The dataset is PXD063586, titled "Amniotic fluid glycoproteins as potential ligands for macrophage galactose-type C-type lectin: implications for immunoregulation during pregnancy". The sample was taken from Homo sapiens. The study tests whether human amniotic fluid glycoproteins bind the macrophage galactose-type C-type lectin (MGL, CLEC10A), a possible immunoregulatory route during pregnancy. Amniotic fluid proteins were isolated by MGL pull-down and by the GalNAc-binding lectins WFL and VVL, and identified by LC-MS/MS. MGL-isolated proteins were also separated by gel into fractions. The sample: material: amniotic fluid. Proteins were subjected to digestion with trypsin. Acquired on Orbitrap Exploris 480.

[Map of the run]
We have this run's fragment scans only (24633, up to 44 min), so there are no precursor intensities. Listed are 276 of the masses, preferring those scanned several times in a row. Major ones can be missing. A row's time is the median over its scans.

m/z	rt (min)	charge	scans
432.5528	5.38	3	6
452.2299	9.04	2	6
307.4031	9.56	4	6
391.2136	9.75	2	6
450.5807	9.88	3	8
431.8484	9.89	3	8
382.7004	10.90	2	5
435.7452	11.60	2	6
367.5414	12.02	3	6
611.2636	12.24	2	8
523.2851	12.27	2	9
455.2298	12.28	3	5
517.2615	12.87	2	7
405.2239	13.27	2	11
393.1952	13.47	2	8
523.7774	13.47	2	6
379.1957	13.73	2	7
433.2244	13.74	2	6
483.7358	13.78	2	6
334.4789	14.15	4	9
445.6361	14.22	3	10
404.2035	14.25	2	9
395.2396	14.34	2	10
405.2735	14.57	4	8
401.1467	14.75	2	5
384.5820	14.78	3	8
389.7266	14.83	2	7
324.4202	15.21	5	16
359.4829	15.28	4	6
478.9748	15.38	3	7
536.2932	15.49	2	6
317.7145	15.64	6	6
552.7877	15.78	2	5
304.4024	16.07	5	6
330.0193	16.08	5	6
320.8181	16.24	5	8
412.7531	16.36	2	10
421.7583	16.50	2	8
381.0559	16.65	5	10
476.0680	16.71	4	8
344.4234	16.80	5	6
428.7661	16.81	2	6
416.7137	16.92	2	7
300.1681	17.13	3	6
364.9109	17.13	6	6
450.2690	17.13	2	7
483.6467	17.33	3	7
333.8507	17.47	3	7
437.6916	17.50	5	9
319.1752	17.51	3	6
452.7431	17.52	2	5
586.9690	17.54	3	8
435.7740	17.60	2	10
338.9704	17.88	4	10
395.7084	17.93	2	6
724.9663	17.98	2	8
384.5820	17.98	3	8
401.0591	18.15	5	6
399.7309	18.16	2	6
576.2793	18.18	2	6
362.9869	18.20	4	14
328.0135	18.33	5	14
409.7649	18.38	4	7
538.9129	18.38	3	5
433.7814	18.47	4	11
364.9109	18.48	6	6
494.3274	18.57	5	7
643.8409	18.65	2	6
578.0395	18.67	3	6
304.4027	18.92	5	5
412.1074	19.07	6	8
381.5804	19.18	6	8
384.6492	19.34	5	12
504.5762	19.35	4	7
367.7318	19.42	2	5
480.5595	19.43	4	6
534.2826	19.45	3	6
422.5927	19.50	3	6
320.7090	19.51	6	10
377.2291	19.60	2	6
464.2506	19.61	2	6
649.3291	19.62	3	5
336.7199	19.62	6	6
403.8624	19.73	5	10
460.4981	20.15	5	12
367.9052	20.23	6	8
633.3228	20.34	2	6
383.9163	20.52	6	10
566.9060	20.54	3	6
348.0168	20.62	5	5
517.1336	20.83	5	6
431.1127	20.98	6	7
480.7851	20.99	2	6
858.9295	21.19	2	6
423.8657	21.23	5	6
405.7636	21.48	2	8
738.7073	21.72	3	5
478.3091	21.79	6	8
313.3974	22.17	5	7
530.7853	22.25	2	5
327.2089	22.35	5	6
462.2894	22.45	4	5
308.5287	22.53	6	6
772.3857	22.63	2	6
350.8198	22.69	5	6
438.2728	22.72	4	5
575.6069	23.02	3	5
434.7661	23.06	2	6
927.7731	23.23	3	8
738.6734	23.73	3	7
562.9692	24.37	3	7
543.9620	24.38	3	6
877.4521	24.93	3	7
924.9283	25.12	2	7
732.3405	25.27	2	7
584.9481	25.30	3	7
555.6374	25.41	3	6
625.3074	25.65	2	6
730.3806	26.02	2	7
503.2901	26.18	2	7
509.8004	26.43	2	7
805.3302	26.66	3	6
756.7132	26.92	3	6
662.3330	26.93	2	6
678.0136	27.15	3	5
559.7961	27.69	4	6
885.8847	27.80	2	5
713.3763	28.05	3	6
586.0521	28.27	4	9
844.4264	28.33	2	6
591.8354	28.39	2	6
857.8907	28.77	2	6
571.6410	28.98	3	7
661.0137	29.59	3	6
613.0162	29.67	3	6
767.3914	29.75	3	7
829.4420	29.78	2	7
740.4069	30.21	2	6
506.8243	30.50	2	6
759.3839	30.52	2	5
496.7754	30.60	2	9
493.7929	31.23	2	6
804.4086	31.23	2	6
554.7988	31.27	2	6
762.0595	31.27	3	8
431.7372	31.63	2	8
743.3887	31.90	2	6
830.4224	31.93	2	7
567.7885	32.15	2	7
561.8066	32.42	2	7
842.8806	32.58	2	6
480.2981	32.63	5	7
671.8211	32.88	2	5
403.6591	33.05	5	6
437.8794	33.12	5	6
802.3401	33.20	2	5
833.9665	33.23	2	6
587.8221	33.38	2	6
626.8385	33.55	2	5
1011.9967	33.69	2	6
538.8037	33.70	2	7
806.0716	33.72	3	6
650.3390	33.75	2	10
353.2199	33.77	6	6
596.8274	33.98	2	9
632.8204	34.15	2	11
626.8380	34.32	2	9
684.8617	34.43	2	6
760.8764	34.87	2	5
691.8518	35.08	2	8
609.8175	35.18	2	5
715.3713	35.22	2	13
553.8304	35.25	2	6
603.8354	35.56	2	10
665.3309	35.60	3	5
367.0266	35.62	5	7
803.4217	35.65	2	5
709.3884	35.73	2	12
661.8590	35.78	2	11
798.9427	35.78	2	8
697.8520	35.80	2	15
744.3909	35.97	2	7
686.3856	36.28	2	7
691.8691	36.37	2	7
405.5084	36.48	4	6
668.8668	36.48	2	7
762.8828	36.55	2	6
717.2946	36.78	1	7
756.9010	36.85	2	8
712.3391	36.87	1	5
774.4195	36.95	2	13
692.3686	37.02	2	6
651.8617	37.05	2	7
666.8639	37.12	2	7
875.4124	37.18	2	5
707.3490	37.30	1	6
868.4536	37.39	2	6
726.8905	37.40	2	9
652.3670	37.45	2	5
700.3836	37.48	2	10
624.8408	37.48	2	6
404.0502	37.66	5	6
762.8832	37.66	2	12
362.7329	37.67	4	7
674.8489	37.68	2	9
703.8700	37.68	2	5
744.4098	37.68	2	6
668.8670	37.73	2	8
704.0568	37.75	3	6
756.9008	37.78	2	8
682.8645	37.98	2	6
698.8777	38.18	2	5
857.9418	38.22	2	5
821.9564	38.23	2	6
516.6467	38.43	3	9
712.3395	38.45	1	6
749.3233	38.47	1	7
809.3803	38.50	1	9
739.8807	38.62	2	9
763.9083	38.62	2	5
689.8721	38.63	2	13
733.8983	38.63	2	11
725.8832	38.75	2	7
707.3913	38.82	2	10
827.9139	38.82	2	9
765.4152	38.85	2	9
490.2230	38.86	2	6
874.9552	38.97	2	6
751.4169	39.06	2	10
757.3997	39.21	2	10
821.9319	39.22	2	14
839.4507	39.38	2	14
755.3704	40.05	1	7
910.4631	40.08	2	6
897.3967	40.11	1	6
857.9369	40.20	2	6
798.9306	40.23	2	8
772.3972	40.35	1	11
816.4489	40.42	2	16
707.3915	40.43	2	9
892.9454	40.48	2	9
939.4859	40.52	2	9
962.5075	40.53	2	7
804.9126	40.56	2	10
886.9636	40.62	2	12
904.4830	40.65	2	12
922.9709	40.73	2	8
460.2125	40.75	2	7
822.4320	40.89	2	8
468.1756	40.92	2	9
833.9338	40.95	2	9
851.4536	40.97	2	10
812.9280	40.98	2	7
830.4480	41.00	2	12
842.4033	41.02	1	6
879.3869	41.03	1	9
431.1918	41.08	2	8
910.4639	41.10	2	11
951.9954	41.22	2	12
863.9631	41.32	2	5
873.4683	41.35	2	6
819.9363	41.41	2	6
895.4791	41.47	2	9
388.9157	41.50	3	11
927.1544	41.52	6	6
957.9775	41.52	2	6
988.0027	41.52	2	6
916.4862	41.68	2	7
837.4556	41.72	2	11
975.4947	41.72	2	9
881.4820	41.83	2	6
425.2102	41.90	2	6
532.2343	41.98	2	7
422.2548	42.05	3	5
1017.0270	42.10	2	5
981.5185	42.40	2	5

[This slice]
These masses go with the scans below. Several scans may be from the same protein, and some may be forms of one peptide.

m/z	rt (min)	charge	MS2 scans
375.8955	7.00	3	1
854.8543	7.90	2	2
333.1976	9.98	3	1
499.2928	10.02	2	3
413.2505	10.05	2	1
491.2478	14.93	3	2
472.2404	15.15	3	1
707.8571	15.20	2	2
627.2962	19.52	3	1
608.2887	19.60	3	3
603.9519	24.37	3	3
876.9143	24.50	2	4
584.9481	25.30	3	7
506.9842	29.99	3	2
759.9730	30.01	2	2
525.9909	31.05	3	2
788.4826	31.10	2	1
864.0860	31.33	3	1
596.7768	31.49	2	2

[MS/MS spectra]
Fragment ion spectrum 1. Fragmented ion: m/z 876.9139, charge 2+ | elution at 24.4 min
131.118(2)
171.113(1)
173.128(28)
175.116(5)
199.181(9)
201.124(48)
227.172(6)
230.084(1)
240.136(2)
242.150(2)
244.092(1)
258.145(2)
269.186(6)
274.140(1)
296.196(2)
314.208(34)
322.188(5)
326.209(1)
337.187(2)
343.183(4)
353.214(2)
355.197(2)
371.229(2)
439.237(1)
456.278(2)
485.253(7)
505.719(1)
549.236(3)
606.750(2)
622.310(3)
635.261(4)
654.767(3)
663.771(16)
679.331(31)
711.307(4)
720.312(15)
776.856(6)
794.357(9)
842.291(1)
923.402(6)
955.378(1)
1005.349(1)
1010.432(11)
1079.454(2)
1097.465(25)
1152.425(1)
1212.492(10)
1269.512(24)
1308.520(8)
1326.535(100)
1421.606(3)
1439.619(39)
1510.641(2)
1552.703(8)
Matched peaks: {"y2 +FR": 322.19, "y3 +Y": 485.25, "y4 +H": 622.31, "y5 +G": 679.33, "y6 +D": 794.36, "y7 +E": 923.40, "y8 +S": 1010.43, "y8^2": 505.72, "y9 +S": 1097.47, "y9^2": 549.24, "y10 +D": 1212.49, "y10^2": 606.75, "y11 +G": 1269.51, "y11^2": 635.26, "y12 +G": 1326.54, "y12^2": 663.77, "y13 +L": 1439.62, "y13^2": 720.31, "y14 +L": 1552.70, "y14^2": 776.86, "b2 +SL": 201.12, "b3 +L": 314.21, "y9-H2O": 1079.45, "y12-H2O": 1308.52, "y12-H2O^2": 654.77, "y13-H2O": 1421.61, "y13-H2O^2": 711.31, "b3-H2O": 296.20, "a2": 173.13, "int LG": 171.11}
Assignment: SLLLGGDSSEDGHYFR, 0.99
From: Pappalysin-2 (PAPPA2, Q9BXP8)

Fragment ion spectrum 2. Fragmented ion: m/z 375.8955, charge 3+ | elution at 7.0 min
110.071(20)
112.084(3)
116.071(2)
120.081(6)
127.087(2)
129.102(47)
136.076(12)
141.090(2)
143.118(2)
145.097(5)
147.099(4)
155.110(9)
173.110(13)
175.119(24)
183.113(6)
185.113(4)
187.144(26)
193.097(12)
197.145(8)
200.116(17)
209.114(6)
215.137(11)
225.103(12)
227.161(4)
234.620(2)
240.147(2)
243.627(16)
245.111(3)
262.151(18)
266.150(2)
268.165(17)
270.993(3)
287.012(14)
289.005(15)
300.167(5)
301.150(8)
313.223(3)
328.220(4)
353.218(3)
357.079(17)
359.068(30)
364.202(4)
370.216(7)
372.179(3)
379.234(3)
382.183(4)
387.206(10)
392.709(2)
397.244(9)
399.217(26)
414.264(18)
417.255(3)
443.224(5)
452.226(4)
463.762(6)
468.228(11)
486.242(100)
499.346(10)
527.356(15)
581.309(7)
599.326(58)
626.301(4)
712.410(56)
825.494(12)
Matched peaks: {"y1 +R": 175.12, "y2 +S": 262.15, "y4 +SH": 486.24, "y4^2": 243.63, "y5 +I": 599.33, "y5^2": 300.17, "y6 +L": 712.41, "y7 +I": 825.49, "b5": 527.36, "y3-NH3": 382.18, "y4-H2O": 468.23, "y4-H2O^2": 234.62, "b2-NH3": 183.11, "b4-NH3": 397.24, "int TI-CO": 187.14, "int TI": 215.14, "immonium H": 110.07}
Assignment: KATILISHSR, 0.99
From: Pappalysin-2 (PAPPA2, Q9BXP8)

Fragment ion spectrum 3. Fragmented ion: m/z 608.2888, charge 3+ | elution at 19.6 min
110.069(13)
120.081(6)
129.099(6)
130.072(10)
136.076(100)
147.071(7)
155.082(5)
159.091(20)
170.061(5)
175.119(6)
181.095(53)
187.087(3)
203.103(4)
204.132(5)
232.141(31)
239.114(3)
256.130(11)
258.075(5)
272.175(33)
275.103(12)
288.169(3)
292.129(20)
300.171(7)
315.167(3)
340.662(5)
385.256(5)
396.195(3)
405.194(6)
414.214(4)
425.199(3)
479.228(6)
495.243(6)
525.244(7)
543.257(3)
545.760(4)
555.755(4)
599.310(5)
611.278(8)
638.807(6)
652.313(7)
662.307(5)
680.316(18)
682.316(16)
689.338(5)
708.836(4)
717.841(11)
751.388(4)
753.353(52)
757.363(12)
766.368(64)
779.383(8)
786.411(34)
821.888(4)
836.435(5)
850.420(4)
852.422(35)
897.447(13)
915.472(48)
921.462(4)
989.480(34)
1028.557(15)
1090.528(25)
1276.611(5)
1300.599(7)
Matched peaks: {"y1 +R": 175.12, "y2 +G": 232.14, "y5 +TYD": 611.28, "y6 +A": 682.32, "y7 +A": 753.35, "y8 +V": 852.42, "y9 +H": 989.48, "y9^2": 495.24, "y10 +T": 1090.53, "y11 +W": 1276.61, "y11^2": 638.81, "y12^2 +T": 689.34, "y13^2 +G": 717.84, "y14^2 +P": 766.37, "b2 +YQ": 292.13, "y13-H2O^2": 708.84, "y14-H2O^2": 757.36, "y15-NH3^2": 821.89, "b2-NH3": 275.10, "int PG": 155.08, "int TH": 239.11, "int PGT": 256.13, "int PGTWT": 543.26, "int PGTWTH": 680.32, "immonium H": 110.07, "immonium Y": 136.08, "immonium W": 159.09}
Assignment: YQPGTWTHVAATYDGR, 0.99
From: Pappalysin-2 (PAPPA2, Q9BXP8)

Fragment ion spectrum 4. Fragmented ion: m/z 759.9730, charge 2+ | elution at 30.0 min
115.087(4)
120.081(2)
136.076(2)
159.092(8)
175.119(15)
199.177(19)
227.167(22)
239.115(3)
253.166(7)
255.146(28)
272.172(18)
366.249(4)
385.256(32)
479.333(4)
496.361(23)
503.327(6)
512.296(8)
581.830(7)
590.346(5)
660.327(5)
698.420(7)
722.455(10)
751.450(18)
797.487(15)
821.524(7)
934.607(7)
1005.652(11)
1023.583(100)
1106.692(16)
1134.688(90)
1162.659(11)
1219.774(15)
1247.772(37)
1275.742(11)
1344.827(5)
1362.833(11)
Matched peaks: {"y1 +R": 175.12, "y2 +P": 272.17, "y3 +I": 385.26, "y6 +LAE": 698.42, "y7 +V": 797.49, "y9 +PE": 1023.58, "y9^2": 512.30, "y10^2 +R": 590.35, "b4": 496.36, "b6 +PE": 722.46, "b7 +V": 821.52, "b8 +L": 934.61, "b9 +A": 1005.65, "b9^2": 503.33, "b10 +E": 1134.69, "b11 +I": 1247.77, "b12 +P": 1344.83, "y2-NH3": 255.15, "y10-NH3": 1162.66, "y10-NH3^2": 581.83, "y11-NH3": 1275.74, "b4-NH3": 479.33, "a10": 1106.69, "a11": 1219.77}
Assignment: LLLRPEVLAEIPR, 0.99
From: Pappalysin-2 (PAPPA2, Q9BXP8)

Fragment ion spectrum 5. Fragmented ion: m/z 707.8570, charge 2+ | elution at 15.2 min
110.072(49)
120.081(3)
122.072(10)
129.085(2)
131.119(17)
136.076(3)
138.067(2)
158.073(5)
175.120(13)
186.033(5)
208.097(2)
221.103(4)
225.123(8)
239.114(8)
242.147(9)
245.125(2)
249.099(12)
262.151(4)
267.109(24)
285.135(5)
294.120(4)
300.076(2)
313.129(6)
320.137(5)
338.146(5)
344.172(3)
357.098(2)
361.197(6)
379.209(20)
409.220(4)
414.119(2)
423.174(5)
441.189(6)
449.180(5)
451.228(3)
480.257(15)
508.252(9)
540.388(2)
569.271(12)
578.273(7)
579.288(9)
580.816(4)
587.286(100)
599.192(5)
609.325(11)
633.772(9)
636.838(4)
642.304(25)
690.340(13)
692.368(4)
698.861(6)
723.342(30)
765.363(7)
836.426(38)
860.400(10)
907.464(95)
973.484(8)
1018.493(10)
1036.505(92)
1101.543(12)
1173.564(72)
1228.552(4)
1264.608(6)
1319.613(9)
Matched peaks: {"y1 +R": 175.12, "y2 +S": 262.15, "y3 +F": 409.22, "y4 +A": 480.26, "y6 +NE": 723.34, "y7 +L": 836.43, "y8 +A": 907.46, "y9 +E": 1036.51, "y10 +H": 1173.56, "y10^2": 587.29, "b2 +LQ": 242.15, "b3 +H": 379.21, "b4 +E": 508.25, "b5 +A": 579.29, "b6 +L": 692.37, "y2-NH3": 245.13, "y9-H2O": 1018.49, "y11-H2O^2": 642.30, "b2-NH3": 225.12, "b3-H2O": 361.20, "int HE-CO": 239.11, "int HE-H2O": 249.10, "int HE": 267.11, "int HEA-H2O": 320.14, "int HEA": 338.15, "int HEAL": 451.23, "immonium H": 110.07, "immonium F": 120.08}
Assignment: LQHEALNEAFSR, 0.99
From: Pappalysin-2 (PAPPA2, Q9BXP8)

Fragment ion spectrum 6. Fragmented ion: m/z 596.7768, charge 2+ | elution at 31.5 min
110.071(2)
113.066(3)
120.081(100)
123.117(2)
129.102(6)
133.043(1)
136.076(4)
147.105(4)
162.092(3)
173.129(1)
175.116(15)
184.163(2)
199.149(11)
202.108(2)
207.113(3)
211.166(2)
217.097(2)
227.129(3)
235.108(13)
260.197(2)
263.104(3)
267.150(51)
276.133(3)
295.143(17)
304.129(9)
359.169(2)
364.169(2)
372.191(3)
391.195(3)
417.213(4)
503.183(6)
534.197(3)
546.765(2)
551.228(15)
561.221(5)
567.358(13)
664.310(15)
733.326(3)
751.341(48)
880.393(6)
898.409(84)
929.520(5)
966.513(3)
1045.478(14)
Matched peaks: {"y1 +R": 175.12, "y3 +TD": 391.20, "y4 +C(cam)": 551.23, "y5 +L": 664.31, "y6 +S": 751.34, "y7 +F": 898.41, "y8 +F": 1045.48, "b2 +FF": 295.14, "y4-NH3": 534.20, "y6-H2O": 733.33, "y7-H2O": 880.39, "a2": 267.15, "int FS-CO": 207.11, "int FS-H2O": 217.10, "int FS": 235.11, "immonium F": 120.08, "immonium C(cam)": 133.04}
Assignment: FFFSLC(cam)TDR, 0.99
From: Pappalysin-2 (PAPPA2, Q9BXP8)

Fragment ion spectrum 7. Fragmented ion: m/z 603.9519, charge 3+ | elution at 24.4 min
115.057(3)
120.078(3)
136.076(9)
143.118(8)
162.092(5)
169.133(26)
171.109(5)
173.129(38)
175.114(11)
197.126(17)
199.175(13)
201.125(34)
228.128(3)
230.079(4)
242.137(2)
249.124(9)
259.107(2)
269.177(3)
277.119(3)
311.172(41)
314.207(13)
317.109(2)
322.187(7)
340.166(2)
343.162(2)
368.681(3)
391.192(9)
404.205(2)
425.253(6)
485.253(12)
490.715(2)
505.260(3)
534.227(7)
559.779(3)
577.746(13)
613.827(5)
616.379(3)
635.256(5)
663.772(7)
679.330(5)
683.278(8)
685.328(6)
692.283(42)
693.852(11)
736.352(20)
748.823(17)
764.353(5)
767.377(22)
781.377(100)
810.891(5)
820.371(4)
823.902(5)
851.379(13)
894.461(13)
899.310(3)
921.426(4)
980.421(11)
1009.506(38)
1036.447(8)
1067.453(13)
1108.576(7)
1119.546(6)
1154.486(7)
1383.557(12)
Relative to scan 1, the neutral mass is about 57.02 Da heavier. Recurring here: that scan's b2, b3, y2 and y3. Moved by the same mass: scan 1's y4 to 679.33, y5 to 736.35, y6 to 851.38, y7 to 980.42, y8 to 1067.45.
Matched peaks: {"y2 +FR": 322.19, "y3 +Y": 485.25, "y4 +H(cam)": 679.33, "y4^2": 340.17, "y5 +G": 736.35, "y5^2": 368.68, "y6 +D": 851.38, "y7 +E": 980.42, "y7^2": 490.72, "y8 +S": 1067.45, "y8^2": 534.23, "y9 +S": 1154.49, "y9^2": 577.75, "y10^2 +D": 635.26, "y11^2 +G": 663.77, "y12 +G": 1383.56, "y12^2": 692.28, "y13^2 +L": 748.82, "b2 +SL": 201.13, "b3 +L": 314.21, "y12-H2O^2": 683.28, "a2": 173.13, "int GGD": 230.08, "int GGDS": 317.11, "int LGGD": 343.16, "immonium Y": 136.08}
Assignment: SLLLGGDSSEDGH(cam)YFR, 0.90
From: Pappalysin-2 (PAPPA2, Q9BXP8)

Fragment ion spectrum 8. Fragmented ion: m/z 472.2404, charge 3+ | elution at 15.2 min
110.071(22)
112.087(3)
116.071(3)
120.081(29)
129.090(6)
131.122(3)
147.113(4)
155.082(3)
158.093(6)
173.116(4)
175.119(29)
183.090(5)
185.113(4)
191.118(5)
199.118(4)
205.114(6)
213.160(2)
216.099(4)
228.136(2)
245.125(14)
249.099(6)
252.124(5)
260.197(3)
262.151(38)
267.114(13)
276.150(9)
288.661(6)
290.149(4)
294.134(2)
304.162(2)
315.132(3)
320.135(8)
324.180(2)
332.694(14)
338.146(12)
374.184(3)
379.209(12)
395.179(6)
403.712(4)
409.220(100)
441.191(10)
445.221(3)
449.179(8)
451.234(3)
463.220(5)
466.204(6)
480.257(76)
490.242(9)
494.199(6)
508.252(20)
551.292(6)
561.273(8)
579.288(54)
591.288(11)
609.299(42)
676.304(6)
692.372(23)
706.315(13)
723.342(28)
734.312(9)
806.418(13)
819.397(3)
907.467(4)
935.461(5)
Same neutral mass as scan 5, in a different charge state and at about the same time. Recurring here: that scan's b5, b6, y1, y2, y3, y4, y6 and y8.
Matched peaks: {"y1 +R": 175.12, "y2 +S": 262.15, "y3 +F": 409.22, "y3^2": 205.11, "y4 +A": 480.26, "y5 +E": 609.30, "y6 +N": 723.34, "y8 +AL": 907.47, "b3 +LQH": 379.21, "b4 +E": 508.25, "b5 +A": 579.29, "b5^2": 290.15, "b6 +L": 692.37, "b7 +N": 806.42, "b7^2": 403.71, "b8 +E": 935.46, "y1-NH3": 158.09, "y2-NH3": 245.13, "y5-H2O": 591.29, "y6-NH3": 706.32, "y7-NH3": 819.40, "b4-H2O": 490.24, "b5-H2O": 561.27, "a5": 551.29, "int LN": 228.14, "int NEA": 315.13, "int HEA-H2O": 320.14, "int HEA": 338.15, "int QHEA": 466.20, "immonium H": 110.07, "immonium R-NH3": 112.09, "immonium F": 120.08}
Assignment: LQHEALNEAFSR, 0.99
From: Pappalysin-2 (PAPPA2, Q9BXP8)

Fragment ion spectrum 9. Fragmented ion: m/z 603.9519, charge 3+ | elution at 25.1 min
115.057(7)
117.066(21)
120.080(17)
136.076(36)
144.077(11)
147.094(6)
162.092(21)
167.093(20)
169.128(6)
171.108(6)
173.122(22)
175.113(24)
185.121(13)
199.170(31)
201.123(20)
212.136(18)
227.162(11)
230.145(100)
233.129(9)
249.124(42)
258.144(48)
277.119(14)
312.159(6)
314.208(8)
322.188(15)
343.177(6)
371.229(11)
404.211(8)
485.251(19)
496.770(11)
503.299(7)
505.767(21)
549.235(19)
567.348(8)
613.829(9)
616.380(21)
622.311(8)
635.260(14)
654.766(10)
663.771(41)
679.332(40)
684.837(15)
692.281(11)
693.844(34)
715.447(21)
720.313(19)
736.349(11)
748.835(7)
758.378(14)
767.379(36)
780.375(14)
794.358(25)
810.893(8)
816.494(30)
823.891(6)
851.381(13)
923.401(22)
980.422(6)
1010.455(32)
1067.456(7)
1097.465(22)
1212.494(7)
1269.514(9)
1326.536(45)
Matched peaks: none made
Assignment: unassigned

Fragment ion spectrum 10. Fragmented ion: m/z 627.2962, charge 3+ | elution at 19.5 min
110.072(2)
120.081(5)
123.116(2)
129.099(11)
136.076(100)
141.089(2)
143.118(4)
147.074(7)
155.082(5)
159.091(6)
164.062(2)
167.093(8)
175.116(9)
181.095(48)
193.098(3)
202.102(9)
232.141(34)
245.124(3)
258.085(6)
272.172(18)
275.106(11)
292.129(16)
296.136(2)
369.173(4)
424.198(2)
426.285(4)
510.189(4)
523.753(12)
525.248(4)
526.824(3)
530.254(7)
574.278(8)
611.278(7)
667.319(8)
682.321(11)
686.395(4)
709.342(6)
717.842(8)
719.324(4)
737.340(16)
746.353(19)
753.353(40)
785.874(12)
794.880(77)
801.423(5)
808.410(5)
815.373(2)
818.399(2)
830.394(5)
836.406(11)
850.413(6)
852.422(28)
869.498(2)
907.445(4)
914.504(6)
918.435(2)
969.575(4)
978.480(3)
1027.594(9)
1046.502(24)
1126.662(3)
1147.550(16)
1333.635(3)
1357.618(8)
Relative to scan 3, the neutral mass is about 57.02 Da heavier. Recurring here: that scan's b2, y2, y5, y6, y7 and y8. Moved by the same mass, divided by the ion's charge: that scan's y9 to 1046.50, y9^2 to 523.75, y10 to 1147.55, y11 to 1333.64, y11^2 to 667.32.
Matched peaks: {"y2 +GR": 232.14, "y5 +TYD": 611.28, "y6 +A": 682.32, "y7 +A": 753.35, "y8 +V": 852.42, "y9 +H(cam)": 1046.50, "y9^2": 523.75, "y10 +T": 1147.55, "y10^2": 574.28, "y11 +W": 1333.64, "y11^2": 667.32, "y12^2 +T": 717.84, "y13^2 +G": 746.35, "y14^2 +P": 794.88, "y14^3": 530.25, "b2 +YQ": 292.13, "y13-H2O^2": 737.34, "y14-H2O^2": 785.87, "b2-NH3": 275.11, "int PG": 155.08, "int TH(cam)": 296.14, "immonium H": 110.07, "immonium Y": 136.08, "immonium W": 159.09}
Assignment: YQPGTWTH(cam)VAATYDGR, 0.90
From: Pappalysin-2 (PAPPA2, Q9BXP8)

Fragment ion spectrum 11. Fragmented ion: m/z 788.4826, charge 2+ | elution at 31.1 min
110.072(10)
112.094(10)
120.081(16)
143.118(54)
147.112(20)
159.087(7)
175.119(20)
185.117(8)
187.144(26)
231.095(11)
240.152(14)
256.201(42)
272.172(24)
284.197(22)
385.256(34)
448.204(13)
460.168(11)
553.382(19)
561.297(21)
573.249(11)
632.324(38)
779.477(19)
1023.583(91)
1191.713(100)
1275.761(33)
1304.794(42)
Relative to scan 4, this peptide measures about 57.02 Da heavier. The peaks in common include scan 4's y1, y2, y3 and y9. Shifted by that mass: scan 4's b4 to 553.38, b6 to 779.48, b10 to 1191.71, b11 to 1304.79.
Matched peaks: {"y1 +R": 175.12, "y2 +P": 272.17, "y3 +I": 385.26, "y9": 1023.58, "b2 +(cam)-LL": 284.20, "b4 +LR": 553.38, "b6 +PE": 779.48, "b10": 1191.71, "b11 +I": 1304.79, "a1": 143.12, "a2": 256.20}
Assignment: (cam)-LLLRPEVLAEIPR, 0.65 or something unlisted, 0.35
From: Pappalysin-2 (PAPPA2, Q9BXP8), if the peptide is right

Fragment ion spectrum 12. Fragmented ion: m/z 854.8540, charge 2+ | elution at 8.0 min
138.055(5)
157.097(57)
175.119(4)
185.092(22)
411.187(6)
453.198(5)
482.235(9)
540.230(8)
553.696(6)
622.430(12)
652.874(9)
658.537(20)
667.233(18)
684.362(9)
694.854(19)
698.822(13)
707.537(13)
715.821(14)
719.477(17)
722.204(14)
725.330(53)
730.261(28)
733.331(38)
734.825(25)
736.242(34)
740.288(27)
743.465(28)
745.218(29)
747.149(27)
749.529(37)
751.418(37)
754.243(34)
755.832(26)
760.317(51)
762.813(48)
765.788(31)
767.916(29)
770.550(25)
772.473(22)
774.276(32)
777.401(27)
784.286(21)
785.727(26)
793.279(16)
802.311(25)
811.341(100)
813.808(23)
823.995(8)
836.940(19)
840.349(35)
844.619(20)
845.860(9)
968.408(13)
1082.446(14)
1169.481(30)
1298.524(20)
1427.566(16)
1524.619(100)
Matched peaks: {"y1 +R": 175.12, "y4 +GSY": 482.24, "y8": 840.35, "y9 +Q": 968.41, "y10 +N": 1082.45, "y11 +S": 1169.48, "y12 +E": 1298.52, "y13 +E": 1427.57, "y14 +P": 1524.62, "y14^2": 762.81, "y15^2 +P": 811.34, "b2 +SP": 185.09, "b4 +PE": 411.19, "b5 +E": 540.23, "a2": 157.10, "int PPEE": 453.20}
Assignment: SPPEESNQN(deam)GGEGSYR, 0.99
From: Pappalysin-2 (PAPPA2, Q9BXP8)

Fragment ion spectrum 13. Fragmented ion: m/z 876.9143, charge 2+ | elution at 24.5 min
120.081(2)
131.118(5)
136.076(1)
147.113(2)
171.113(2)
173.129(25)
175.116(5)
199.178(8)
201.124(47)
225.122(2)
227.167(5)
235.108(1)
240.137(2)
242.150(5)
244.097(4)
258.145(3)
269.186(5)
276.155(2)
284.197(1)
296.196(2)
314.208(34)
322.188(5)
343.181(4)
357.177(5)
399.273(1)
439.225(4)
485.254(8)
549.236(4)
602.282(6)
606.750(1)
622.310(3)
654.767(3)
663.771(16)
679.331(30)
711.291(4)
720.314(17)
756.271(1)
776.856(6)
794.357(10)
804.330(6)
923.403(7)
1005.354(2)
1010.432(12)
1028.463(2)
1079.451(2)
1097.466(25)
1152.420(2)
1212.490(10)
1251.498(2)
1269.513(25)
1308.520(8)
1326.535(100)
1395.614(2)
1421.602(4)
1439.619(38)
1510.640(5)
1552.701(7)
Same precursor as scan 1 and at about the same time. The peaks in common include that scan's y10^2, y11, y12, y12^2, y13, y13^2, y14 and y14^2.
Matched peaks: {"y2 +FR": 322.19, "y3 +Y": 485.25, "y4 +H": 622.31, "y5 +G": 679.33, "y6 +D": 794.36, "y7 +E": 923.40, "y8 +S": 1010.43, "y9 +S": 1097.47, "y9^2": 549.24, "y10 +D": 1212.49, "y10^2": 606.75, "y11 +G": 1269.51, "y12 +G": 1326.54, "y12^2": 663.77, "y13 +L": 1439.62, "y13^2": 720.31, "y14 +L": 1552.70, "y14^2": 776.86, "b2 +SL": 201.12, "b3 +L": 314.21, "y9-H2O": 1079.45, "y11-H2O": 1251.50, "y12-H2O": 1308.52, "y12-H2O^2": 654.77, "y13-H2O": 1421.60, "b3-H2O": 296.20, "a2": 173.13, "int LG": 171.11, "int LLG": 284.20, "immonium F": 120.08, "immonium Y": 136.08}
Assignment: SLLLGGDSSEDGHYFR, 0.99
From: Pappalysin-2 (PAPPA2, Q9BXP8)

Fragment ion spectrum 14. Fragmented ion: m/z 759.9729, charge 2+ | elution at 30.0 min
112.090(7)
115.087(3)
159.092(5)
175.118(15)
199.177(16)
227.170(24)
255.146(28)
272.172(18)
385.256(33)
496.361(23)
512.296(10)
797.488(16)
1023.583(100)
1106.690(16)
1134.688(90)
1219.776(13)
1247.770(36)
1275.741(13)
Same precursor as scan 4 and at about the same time. The peaks in common include scan 4's b10, b11, y1, y2, y3, y7, y9 and y9^2.
Matched peaks: {"y1 +R": 175.12, "y2 +P": 272.17, "y3 +I": 385.26, "y7": 797.49, "y9 +PE": 1023.58, "y9^2": 512.30, "b4": 496.36, "b10": 1134.69, "b11 +I": 1247.77, "y2-NH3": 255.15, "y11-NH3": 1275.74, "a10": 1106.69, "a11": 1219.78}
Assignment: LLLRPEVLAEIPR, 0.90
From: Pappalysin-2 (PAPPA2, Q9BXP8)

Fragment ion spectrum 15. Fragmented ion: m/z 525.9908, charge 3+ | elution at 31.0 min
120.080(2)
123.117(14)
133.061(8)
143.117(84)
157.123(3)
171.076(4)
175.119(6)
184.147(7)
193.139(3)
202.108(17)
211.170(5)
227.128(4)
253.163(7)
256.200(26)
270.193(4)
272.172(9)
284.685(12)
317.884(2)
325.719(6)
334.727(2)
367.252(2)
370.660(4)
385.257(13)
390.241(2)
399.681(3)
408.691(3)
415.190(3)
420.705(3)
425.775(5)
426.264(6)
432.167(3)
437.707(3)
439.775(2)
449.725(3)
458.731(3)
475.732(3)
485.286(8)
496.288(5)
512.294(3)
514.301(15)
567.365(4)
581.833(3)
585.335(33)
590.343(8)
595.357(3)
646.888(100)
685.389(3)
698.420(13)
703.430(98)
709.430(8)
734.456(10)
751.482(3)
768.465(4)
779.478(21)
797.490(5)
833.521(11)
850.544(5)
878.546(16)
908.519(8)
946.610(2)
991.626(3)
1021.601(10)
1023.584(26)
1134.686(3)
Relative to scan 4, this peptide measures about 57.02 Da heavier. Shared peaks include that scan's y1, y2, y3, y6, y7, y9, y9^2 and y10^2. Moved by the same mass: scan 4's b6 to 779.48, b7 to 878.55, b8 to 991.63.
Matched peaks: {"y1 +R": 175.12, "y2 +P": 272.17, "y3 +I": 385.26, "y4 +E": 514.30, "y5 +A": 585.34, "y6 +L": 698.42, "y7 +V": 797.49, "y9 +PE": 1023.58, "y9^2": 512.29, "y10^2 +R": 590.34, "y11^2 +L": 646.89, "y12^2 +L": 703.43, "b5^2": 325.72, "b6 +E": 779.48, "b6^2": 390.24, "b7 +V": 878.55, "b7^2": 439.78, "b8 +L": 991.63, "y4-H2O": 496.29, "y8-H2O": 908.52, "y10-NH3^2": 581.83, "a1": 143.12, "a2": 256.20, "a6": 751.48, "int LR": 270.19}
Assignment: (cam)-LLLRPEVLAEIPR, 0.90
From: Pappalysin-2 (PAPPA2, Q9BXP8)

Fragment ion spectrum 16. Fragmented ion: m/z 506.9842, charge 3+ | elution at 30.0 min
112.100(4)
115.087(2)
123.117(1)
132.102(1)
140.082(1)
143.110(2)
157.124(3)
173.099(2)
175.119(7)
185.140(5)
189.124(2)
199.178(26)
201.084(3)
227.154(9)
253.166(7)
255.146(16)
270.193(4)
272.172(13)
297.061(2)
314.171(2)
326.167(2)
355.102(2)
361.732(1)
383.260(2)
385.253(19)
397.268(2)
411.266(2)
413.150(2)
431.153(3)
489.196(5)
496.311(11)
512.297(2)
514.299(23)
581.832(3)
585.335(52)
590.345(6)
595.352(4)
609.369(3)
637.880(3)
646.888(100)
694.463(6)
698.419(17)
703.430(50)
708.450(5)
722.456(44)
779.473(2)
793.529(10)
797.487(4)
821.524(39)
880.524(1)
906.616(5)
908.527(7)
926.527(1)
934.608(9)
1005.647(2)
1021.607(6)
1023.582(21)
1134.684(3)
Same neutral mass as scan 14, in a different charge state and at about the same time. The peaks in common include that scan's b10, y1, y2, y3, y7, y9 and y9^2.
Matched peaks: {"y1 +R": 175.12, "y2 +P": 272.17, "y3 +I": 385.25, "y4 +E": 514.30, "y5 +A": 585.34, "y6 +L": 698.42, "y7 +V": 797.49, "y8 +E": 926.53, "y9 +P": 1023.58, "y9^2": 512.30, "y10^2 +R": 590.35, "y11^2 +L": 646.89, "y12^2 +L": 703.43, "b6": 722.46, "b6^2": 361.73, "b7 +V": 821.52, "b7^2": 411.27, "b8 +L": 934.61, "b9 +A": 1005.65, "b10 +E": 1134.68, "y2-NH3": 255.15, "y7-H2O": 779.47, "y8-H2O": 908.53, "y10-NH3^2": 581.83, "y11-H2O^2": 637.88, "a2": 199.18, "a6": 694.46, "a7": 793.53, "a8": 906.62, "int LR": 270.19, "int LAE": 314.17}
Assignment: LLLRPEVLAEIPR, 0.99
From: Pappalysin-2 (PAPPA2, Q9BXP8)

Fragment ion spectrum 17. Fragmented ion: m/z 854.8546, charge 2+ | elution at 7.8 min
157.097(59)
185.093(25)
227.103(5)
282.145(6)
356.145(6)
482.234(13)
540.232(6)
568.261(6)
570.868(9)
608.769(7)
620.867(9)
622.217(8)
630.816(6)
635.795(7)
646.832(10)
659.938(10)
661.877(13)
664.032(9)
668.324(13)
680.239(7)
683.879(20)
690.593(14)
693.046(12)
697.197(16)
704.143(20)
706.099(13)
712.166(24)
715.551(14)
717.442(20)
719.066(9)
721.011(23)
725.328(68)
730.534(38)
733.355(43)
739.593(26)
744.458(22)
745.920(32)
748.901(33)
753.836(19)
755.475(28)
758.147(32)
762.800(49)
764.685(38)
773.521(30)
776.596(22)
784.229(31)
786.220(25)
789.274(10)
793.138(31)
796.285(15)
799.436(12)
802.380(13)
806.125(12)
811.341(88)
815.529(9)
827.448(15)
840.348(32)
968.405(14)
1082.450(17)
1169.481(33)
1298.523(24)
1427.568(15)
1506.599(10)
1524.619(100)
The same precursor as scan 12 and at about the same time. Shared peaks include that scan's y8, y9, y10, y11, y12, y13, y14 and y15^2.
Matched peaks: {"y4": 482.23, "y7 +GGE": 725.33, "y8 +N(deam)": 840.35, "y9 +Q": 968.41, "y10 +N": 1082.45, "y11 +S": 1169.48, "y12 +E": 1298.52, "y13 +E": 1427.57, "y14 +P": 1524.62, "y15^2 +P": 811.34, "b2 +SP": 185.09, "b3 +P": 282.15, "b5 +EE": 540.23, "y14-H2O": 1506.60, "a2": 157.10, "int PEE": 356.15}
Assignment: SPPEESNQN(deam)GGEGSYR, 0.99
From: Pappalysin-2 (PAPPA2, Q9BXP8)

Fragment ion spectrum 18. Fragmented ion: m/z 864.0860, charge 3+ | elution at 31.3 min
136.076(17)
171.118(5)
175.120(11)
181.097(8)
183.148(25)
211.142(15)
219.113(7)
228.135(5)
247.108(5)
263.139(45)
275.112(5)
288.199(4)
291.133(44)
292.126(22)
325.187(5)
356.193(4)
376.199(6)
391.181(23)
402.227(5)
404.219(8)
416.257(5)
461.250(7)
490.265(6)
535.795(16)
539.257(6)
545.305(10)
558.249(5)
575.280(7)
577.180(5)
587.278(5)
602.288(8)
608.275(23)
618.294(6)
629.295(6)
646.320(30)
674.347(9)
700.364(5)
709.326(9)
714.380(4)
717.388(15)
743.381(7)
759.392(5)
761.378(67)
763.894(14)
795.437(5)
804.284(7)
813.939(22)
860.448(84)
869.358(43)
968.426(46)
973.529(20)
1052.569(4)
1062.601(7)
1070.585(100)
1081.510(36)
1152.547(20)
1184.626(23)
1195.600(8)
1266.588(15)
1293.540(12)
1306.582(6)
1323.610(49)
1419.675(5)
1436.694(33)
Matched peaks: {"y1 +R": 175.12, "y2 +I": 288.20, "y3 +Q": 416.26, "y4 +E": 545.31, "y5 +E": 674.35, "y6 +S": 761.38, "y7 +V": 860.45, "y8 +I": 973.53, "y9 +P": 1070.59, "y9^2": 535.80, "y10 +N": 1184.63, "b2 +YQ": 292.13, "b4 +VV": 490.27, "b6 +NI": 717.39, "b11": 1293.54, "y9-H2O": 1052.57, "b5-NH3": 587.28, "b6-NH3": 700.36, "int PI-CO": 183.15, "int PI": 211.14, "int QV": 228.14, "int LNP": 325.19, "immonium Y": 136.08}
Assignment: YQVVNIC(cam)DDEGLNPIVSEEQIR, 0.99
From: Pappalysin-2 (PAPPA2, Q9BXP8)

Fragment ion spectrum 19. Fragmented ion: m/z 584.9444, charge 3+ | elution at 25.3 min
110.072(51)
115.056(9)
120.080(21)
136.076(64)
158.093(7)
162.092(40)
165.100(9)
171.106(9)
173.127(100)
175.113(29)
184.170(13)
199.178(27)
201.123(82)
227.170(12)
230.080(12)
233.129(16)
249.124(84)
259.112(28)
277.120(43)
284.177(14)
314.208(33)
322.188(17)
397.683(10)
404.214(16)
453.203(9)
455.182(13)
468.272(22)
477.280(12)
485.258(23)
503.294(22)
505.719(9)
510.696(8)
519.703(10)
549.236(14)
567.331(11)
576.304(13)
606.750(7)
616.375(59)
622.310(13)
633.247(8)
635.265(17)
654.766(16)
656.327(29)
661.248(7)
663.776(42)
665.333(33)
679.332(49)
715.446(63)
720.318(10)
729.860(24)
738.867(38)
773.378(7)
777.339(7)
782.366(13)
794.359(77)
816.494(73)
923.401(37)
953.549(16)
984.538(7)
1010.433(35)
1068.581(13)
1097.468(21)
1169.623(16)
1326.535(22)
Same neutral mass as scan 1, at another charge. Shared peaks include scan 1's y8^2, y9, y9^2, y10^2, y11^2, y12, y12^2 and y13^2.
Matched peaks: {"y2 +FR": 322.19, "y4 +HY": 622.31, "y5 +G": 679.33, "y6 +D": 794.36, "y6^2": 397.68, "y7 +E": 923.40, "y8 +S": 1010.43, "y8^2": 505.72, "y9 +S": 1097.47, "y9^2": 549.24, "y10^2 +D": 606.75, "y11^2 +G": 635.27, "y12 +G": 1326.54, "y12^2": 663.78, "y13^2 +L": 720.32, "b2 +SL": 201.12, "b3 +L": 314.21, "y1-NH3": 158.09, "y6-NH3": 777.34, "y7-H2O^2": 453.20, "y12-H2O^2": 654.77, "a2": 173.13, "immonium H": 110.07, "immonium F": 120.08, "immonium Y": 136.08}
Assignment: SLLLGGDSSEDGHYFR, 0.99
From: Pappalysin-2 (PAPPA2, Q9BXP8)

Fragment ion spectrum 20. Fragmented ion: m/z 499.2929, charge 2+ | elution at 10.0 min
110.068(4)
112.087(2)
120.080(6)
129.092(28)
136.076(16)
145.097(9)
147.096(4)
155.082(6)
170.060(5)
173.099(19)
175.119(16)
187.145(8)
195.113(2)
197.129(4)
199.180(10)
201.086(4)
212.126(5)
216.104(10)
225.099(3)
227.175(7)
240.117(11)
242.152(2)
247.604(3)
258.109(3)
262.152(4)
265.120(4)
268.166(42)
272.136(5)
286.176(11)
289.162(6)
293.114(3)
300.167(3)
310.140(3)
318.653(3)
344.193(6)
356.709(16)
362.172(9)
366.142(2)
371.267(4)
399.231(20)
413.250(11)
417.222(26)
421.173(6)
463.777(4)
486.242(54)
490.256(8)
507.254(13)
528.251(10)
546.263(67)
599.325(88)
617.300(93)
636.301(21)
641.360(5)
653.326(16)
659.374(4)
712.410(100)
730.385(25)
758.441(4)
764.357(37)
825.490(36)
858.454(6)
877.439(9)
Against scan 2, the neutral mass is about 128.09 Da lighter. Shared peaks include scan 2's y1, y2, y4, y5, y5^2, y6 and y7.
Matched peaks: {"y1 +R": 175.12, "y2 +S": 262.15, "y4 +SH": 486.24, "y5 +I": 599.33, "y5^2": 300.17, "y6 +L": 712.41, "y6^2": 356.71, "y7 +I": 825.49, "y7^2": 413.25, "y8^2 +T": 463.78, "b3 +ATI": 286.18, "b2-H2O": 155.08, "b3-H2O": 268.17, "a2": 145.10, "int IL-CO": 199.18, "int SH": 225.10, "int IL": 227.18, "immonium R-NH3": 112.09}
Assignment: ATILISHSR, 0.99
From: Pappalysin-2 (PAPPA2, Q9BXP8)

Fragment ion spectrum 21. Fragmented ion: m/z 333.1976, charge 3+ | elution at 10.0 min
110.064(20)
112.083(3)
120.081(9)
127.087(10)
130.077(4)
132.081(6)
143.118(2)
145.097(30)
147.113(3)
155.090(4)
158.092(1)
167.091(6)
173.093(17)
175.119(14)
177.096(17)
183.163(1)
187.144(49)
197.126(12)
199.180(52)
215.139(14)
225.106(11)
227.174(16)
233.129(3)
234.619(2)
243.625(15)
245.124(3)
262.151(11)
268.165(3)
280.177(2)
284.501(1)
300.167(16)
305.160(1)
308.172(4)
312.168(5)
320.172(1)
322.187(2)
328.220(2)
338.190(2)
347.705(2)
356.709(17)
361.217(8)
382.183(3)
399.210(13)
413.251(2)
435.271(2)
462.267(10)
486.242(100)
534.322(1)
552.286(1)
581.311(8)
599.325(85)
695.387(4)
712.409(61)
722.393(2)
Same neutral mass as scan 20, in a different charge state and at about the same time. The peaks in common include scan 20's y1, y2, y4, y5, y5^2, y6, y6^2 and y7^2.
Matched peaks: {"y1 +R": 175.12, "y2 +S": 262.15, "y3 +H": 399.21, "y4 +S": 486.24, "y4^2": 243.63, "y5 +I": 599.33, "y5^2": 300.17, "y6 +L": 712.41, "y6^2": 356.71, "y7^2 +I": 413.25, "b2 +AT": 173.09, "y1-NH3": 158.09, "y2-NH3": 245.12, "y3-NH3": 382.18, "y4-H2O^2": 234.62, "y5-H2O": 581.31, "y6-NH3": 695.39, "y6-H2O^2": 347.71, "b3-H2O": 268.17, "a2": 145.10, "int TI-CO": 187.14, "int IL-CO": 199.18, "int TI": 215.14, "int IL": 227.17}
Assignment: ATILISHSR, 0.99
From: Pappalysin-2 (PAPPA2, Q9BXP8)

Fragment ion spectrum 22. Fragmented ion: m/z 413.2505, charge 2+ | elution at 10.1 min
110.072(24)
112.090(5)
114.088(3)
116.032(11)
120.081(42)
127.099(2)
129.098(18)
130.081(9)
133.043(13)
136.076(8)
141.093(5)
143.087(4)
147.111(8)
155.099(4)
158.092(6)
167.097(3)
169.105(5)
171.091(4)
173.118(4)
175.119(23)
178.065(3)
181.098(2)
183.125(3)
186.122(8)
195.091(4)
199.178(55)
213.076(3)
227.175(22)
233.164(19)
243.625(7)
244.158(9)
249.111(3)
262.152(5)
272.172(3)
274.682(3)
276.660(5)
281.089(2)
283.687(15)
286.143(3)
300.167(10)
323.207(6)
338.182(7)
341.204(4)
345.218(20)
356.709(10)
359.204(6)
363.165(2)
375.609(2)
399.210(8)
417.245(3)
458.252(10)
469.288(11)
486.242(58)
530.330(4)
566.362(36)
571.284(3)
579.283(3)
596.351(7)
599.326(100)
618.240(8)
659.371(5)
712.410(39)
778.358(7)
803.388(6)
Relative to scan 21, this peptide measures about 172.08 Da lighter. Recurring here: that scan's y2, y3, y4, y4^2, y5, y5^2, y6 and y6^2.
Matched peaks: {"y1 +R": 175.12, "y2 +S": 262.15, "y3 +H": 399.21, "y4 +S": 486.24, "y4^2": 243.63, "y5 +I": 599.33, "y5^2": 300.17, "y6 +L": 712.41, "y6^2": 356.71, "b2 +IL": 227.18, "y1-NH3": 158.09, "a2": 199.18, "int ISH": 338.18, "immonium H": 110.07}
Assignment: ILISHSR, 0.99
From: Pappalysin-2 (PAPPA2, Q9BXP8)

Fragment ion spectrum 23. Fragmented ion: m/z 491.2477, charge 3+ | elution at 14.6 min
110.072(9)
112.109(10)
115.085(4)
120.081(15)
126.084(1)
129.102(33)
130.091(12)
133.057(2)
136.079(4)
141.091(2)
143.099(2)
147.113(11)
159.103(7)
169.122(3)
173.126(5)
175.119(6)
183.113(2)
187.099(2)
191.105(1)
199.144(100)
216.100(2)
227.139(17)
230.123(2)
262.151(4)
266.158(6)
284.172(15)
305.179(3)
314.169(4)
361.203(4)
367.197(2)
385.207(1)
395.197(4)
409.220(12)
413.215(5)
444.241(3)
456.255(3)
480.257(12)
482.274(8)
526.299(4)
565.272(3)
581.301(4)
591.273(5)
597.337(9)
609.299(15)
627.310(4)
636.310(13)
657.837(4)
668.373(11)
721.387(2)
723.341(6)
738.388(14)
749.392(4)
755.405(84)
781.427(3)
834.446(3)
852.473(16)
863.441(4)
Matched peaks: {"y1 +R": 175.12, "y2 +S": 262.15, "y3 +F": 409.22, "y4 +A": 480.26, "y5 +E": 609.30, "y6 +N": 723.34, "b4": 565.27, "b5 +A": 636.31, "b6 +L": 749.39, "b7 +N": 863.44, "immonium H": 110.07, "immonium F": 120.08}
Assignment: (cam)-LQHEALNEAFSR, 0.30 or LQH(cam)EALNEAFSR, 0.30 or LQHE(cam)ALNEAFSR, 0.10 or something unlisted, 0.30
The site of the modification is ambiguous.
From: Pappalysin-2 (PAPPA2, Q9BXP8), if the peptide is right

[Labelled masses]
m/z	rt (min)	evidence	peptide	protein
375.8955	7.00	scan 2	KATILISHSR	PAPPA2
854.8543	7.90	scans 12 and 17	SPPEESNQN(deam)GGEGSYR	PAPPA2
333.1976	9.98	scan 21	ATILISHSR	PAPPA2
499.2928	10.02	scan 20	ATILISHSR	PAPPA2
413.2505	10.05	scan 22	ILISHSR	PAPPA2
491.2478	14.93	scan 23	(cam)-LQHEALNEAFSR (only a guess)	PAPPA2, if the peptide is right
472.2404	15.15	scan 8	LQHEALNEAFSR	PAPPA2
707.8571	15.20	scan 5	LQHEALNEAFSR	PAPPA2
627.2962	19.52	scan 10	YQPGTWTH(cam)VAATYDGR	PAPPA2
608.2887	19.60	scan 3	YQPGTWTHVAATYDGR	PAPPA2
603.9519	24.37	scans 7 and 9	SLLLGGDSSEDGH(cam)YFR	PAPPA2
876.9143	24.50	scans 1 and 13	SLLLGGDSSEDGHYFR	PAPPA2
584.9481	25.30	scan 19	SLLLGGDSSEDGHYFR	PAPPA2
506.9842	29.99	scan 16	LLLRPEVLAEIPR	PAPPA2
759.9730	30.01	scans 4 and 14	LLLRPEVLAEIPR	PAPPA2
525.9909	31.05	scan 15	(cam)-LLLRPEVLAEIPR	PAPPA2
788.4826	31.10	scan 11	(cam)-LLLRPEVLAEIPR (uncertain)	PAPPA2, if the peptide is right
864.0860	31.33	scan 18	YQVVNIC(cam)DDEGLNPIVSEEQIR	PAPPA2
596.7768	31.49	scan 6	FFFSLC(cam)TDR	PAPPA2

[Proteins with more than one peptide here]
- Scans 1, 2, 3, 4, 5, 6, 7, 8, 10, 12, 13, 14, 15, 16, 17, 18, 19, 20, 21 and 22: 10 peptides of Pappalysin-2 (PAPPA2, Q9BXP8). These scans cover residues 234-249, 272-284, 338-346, 349-374, 405-420 and 527-560 of its 1791 residues. Scans 11 and 23 may belong here too.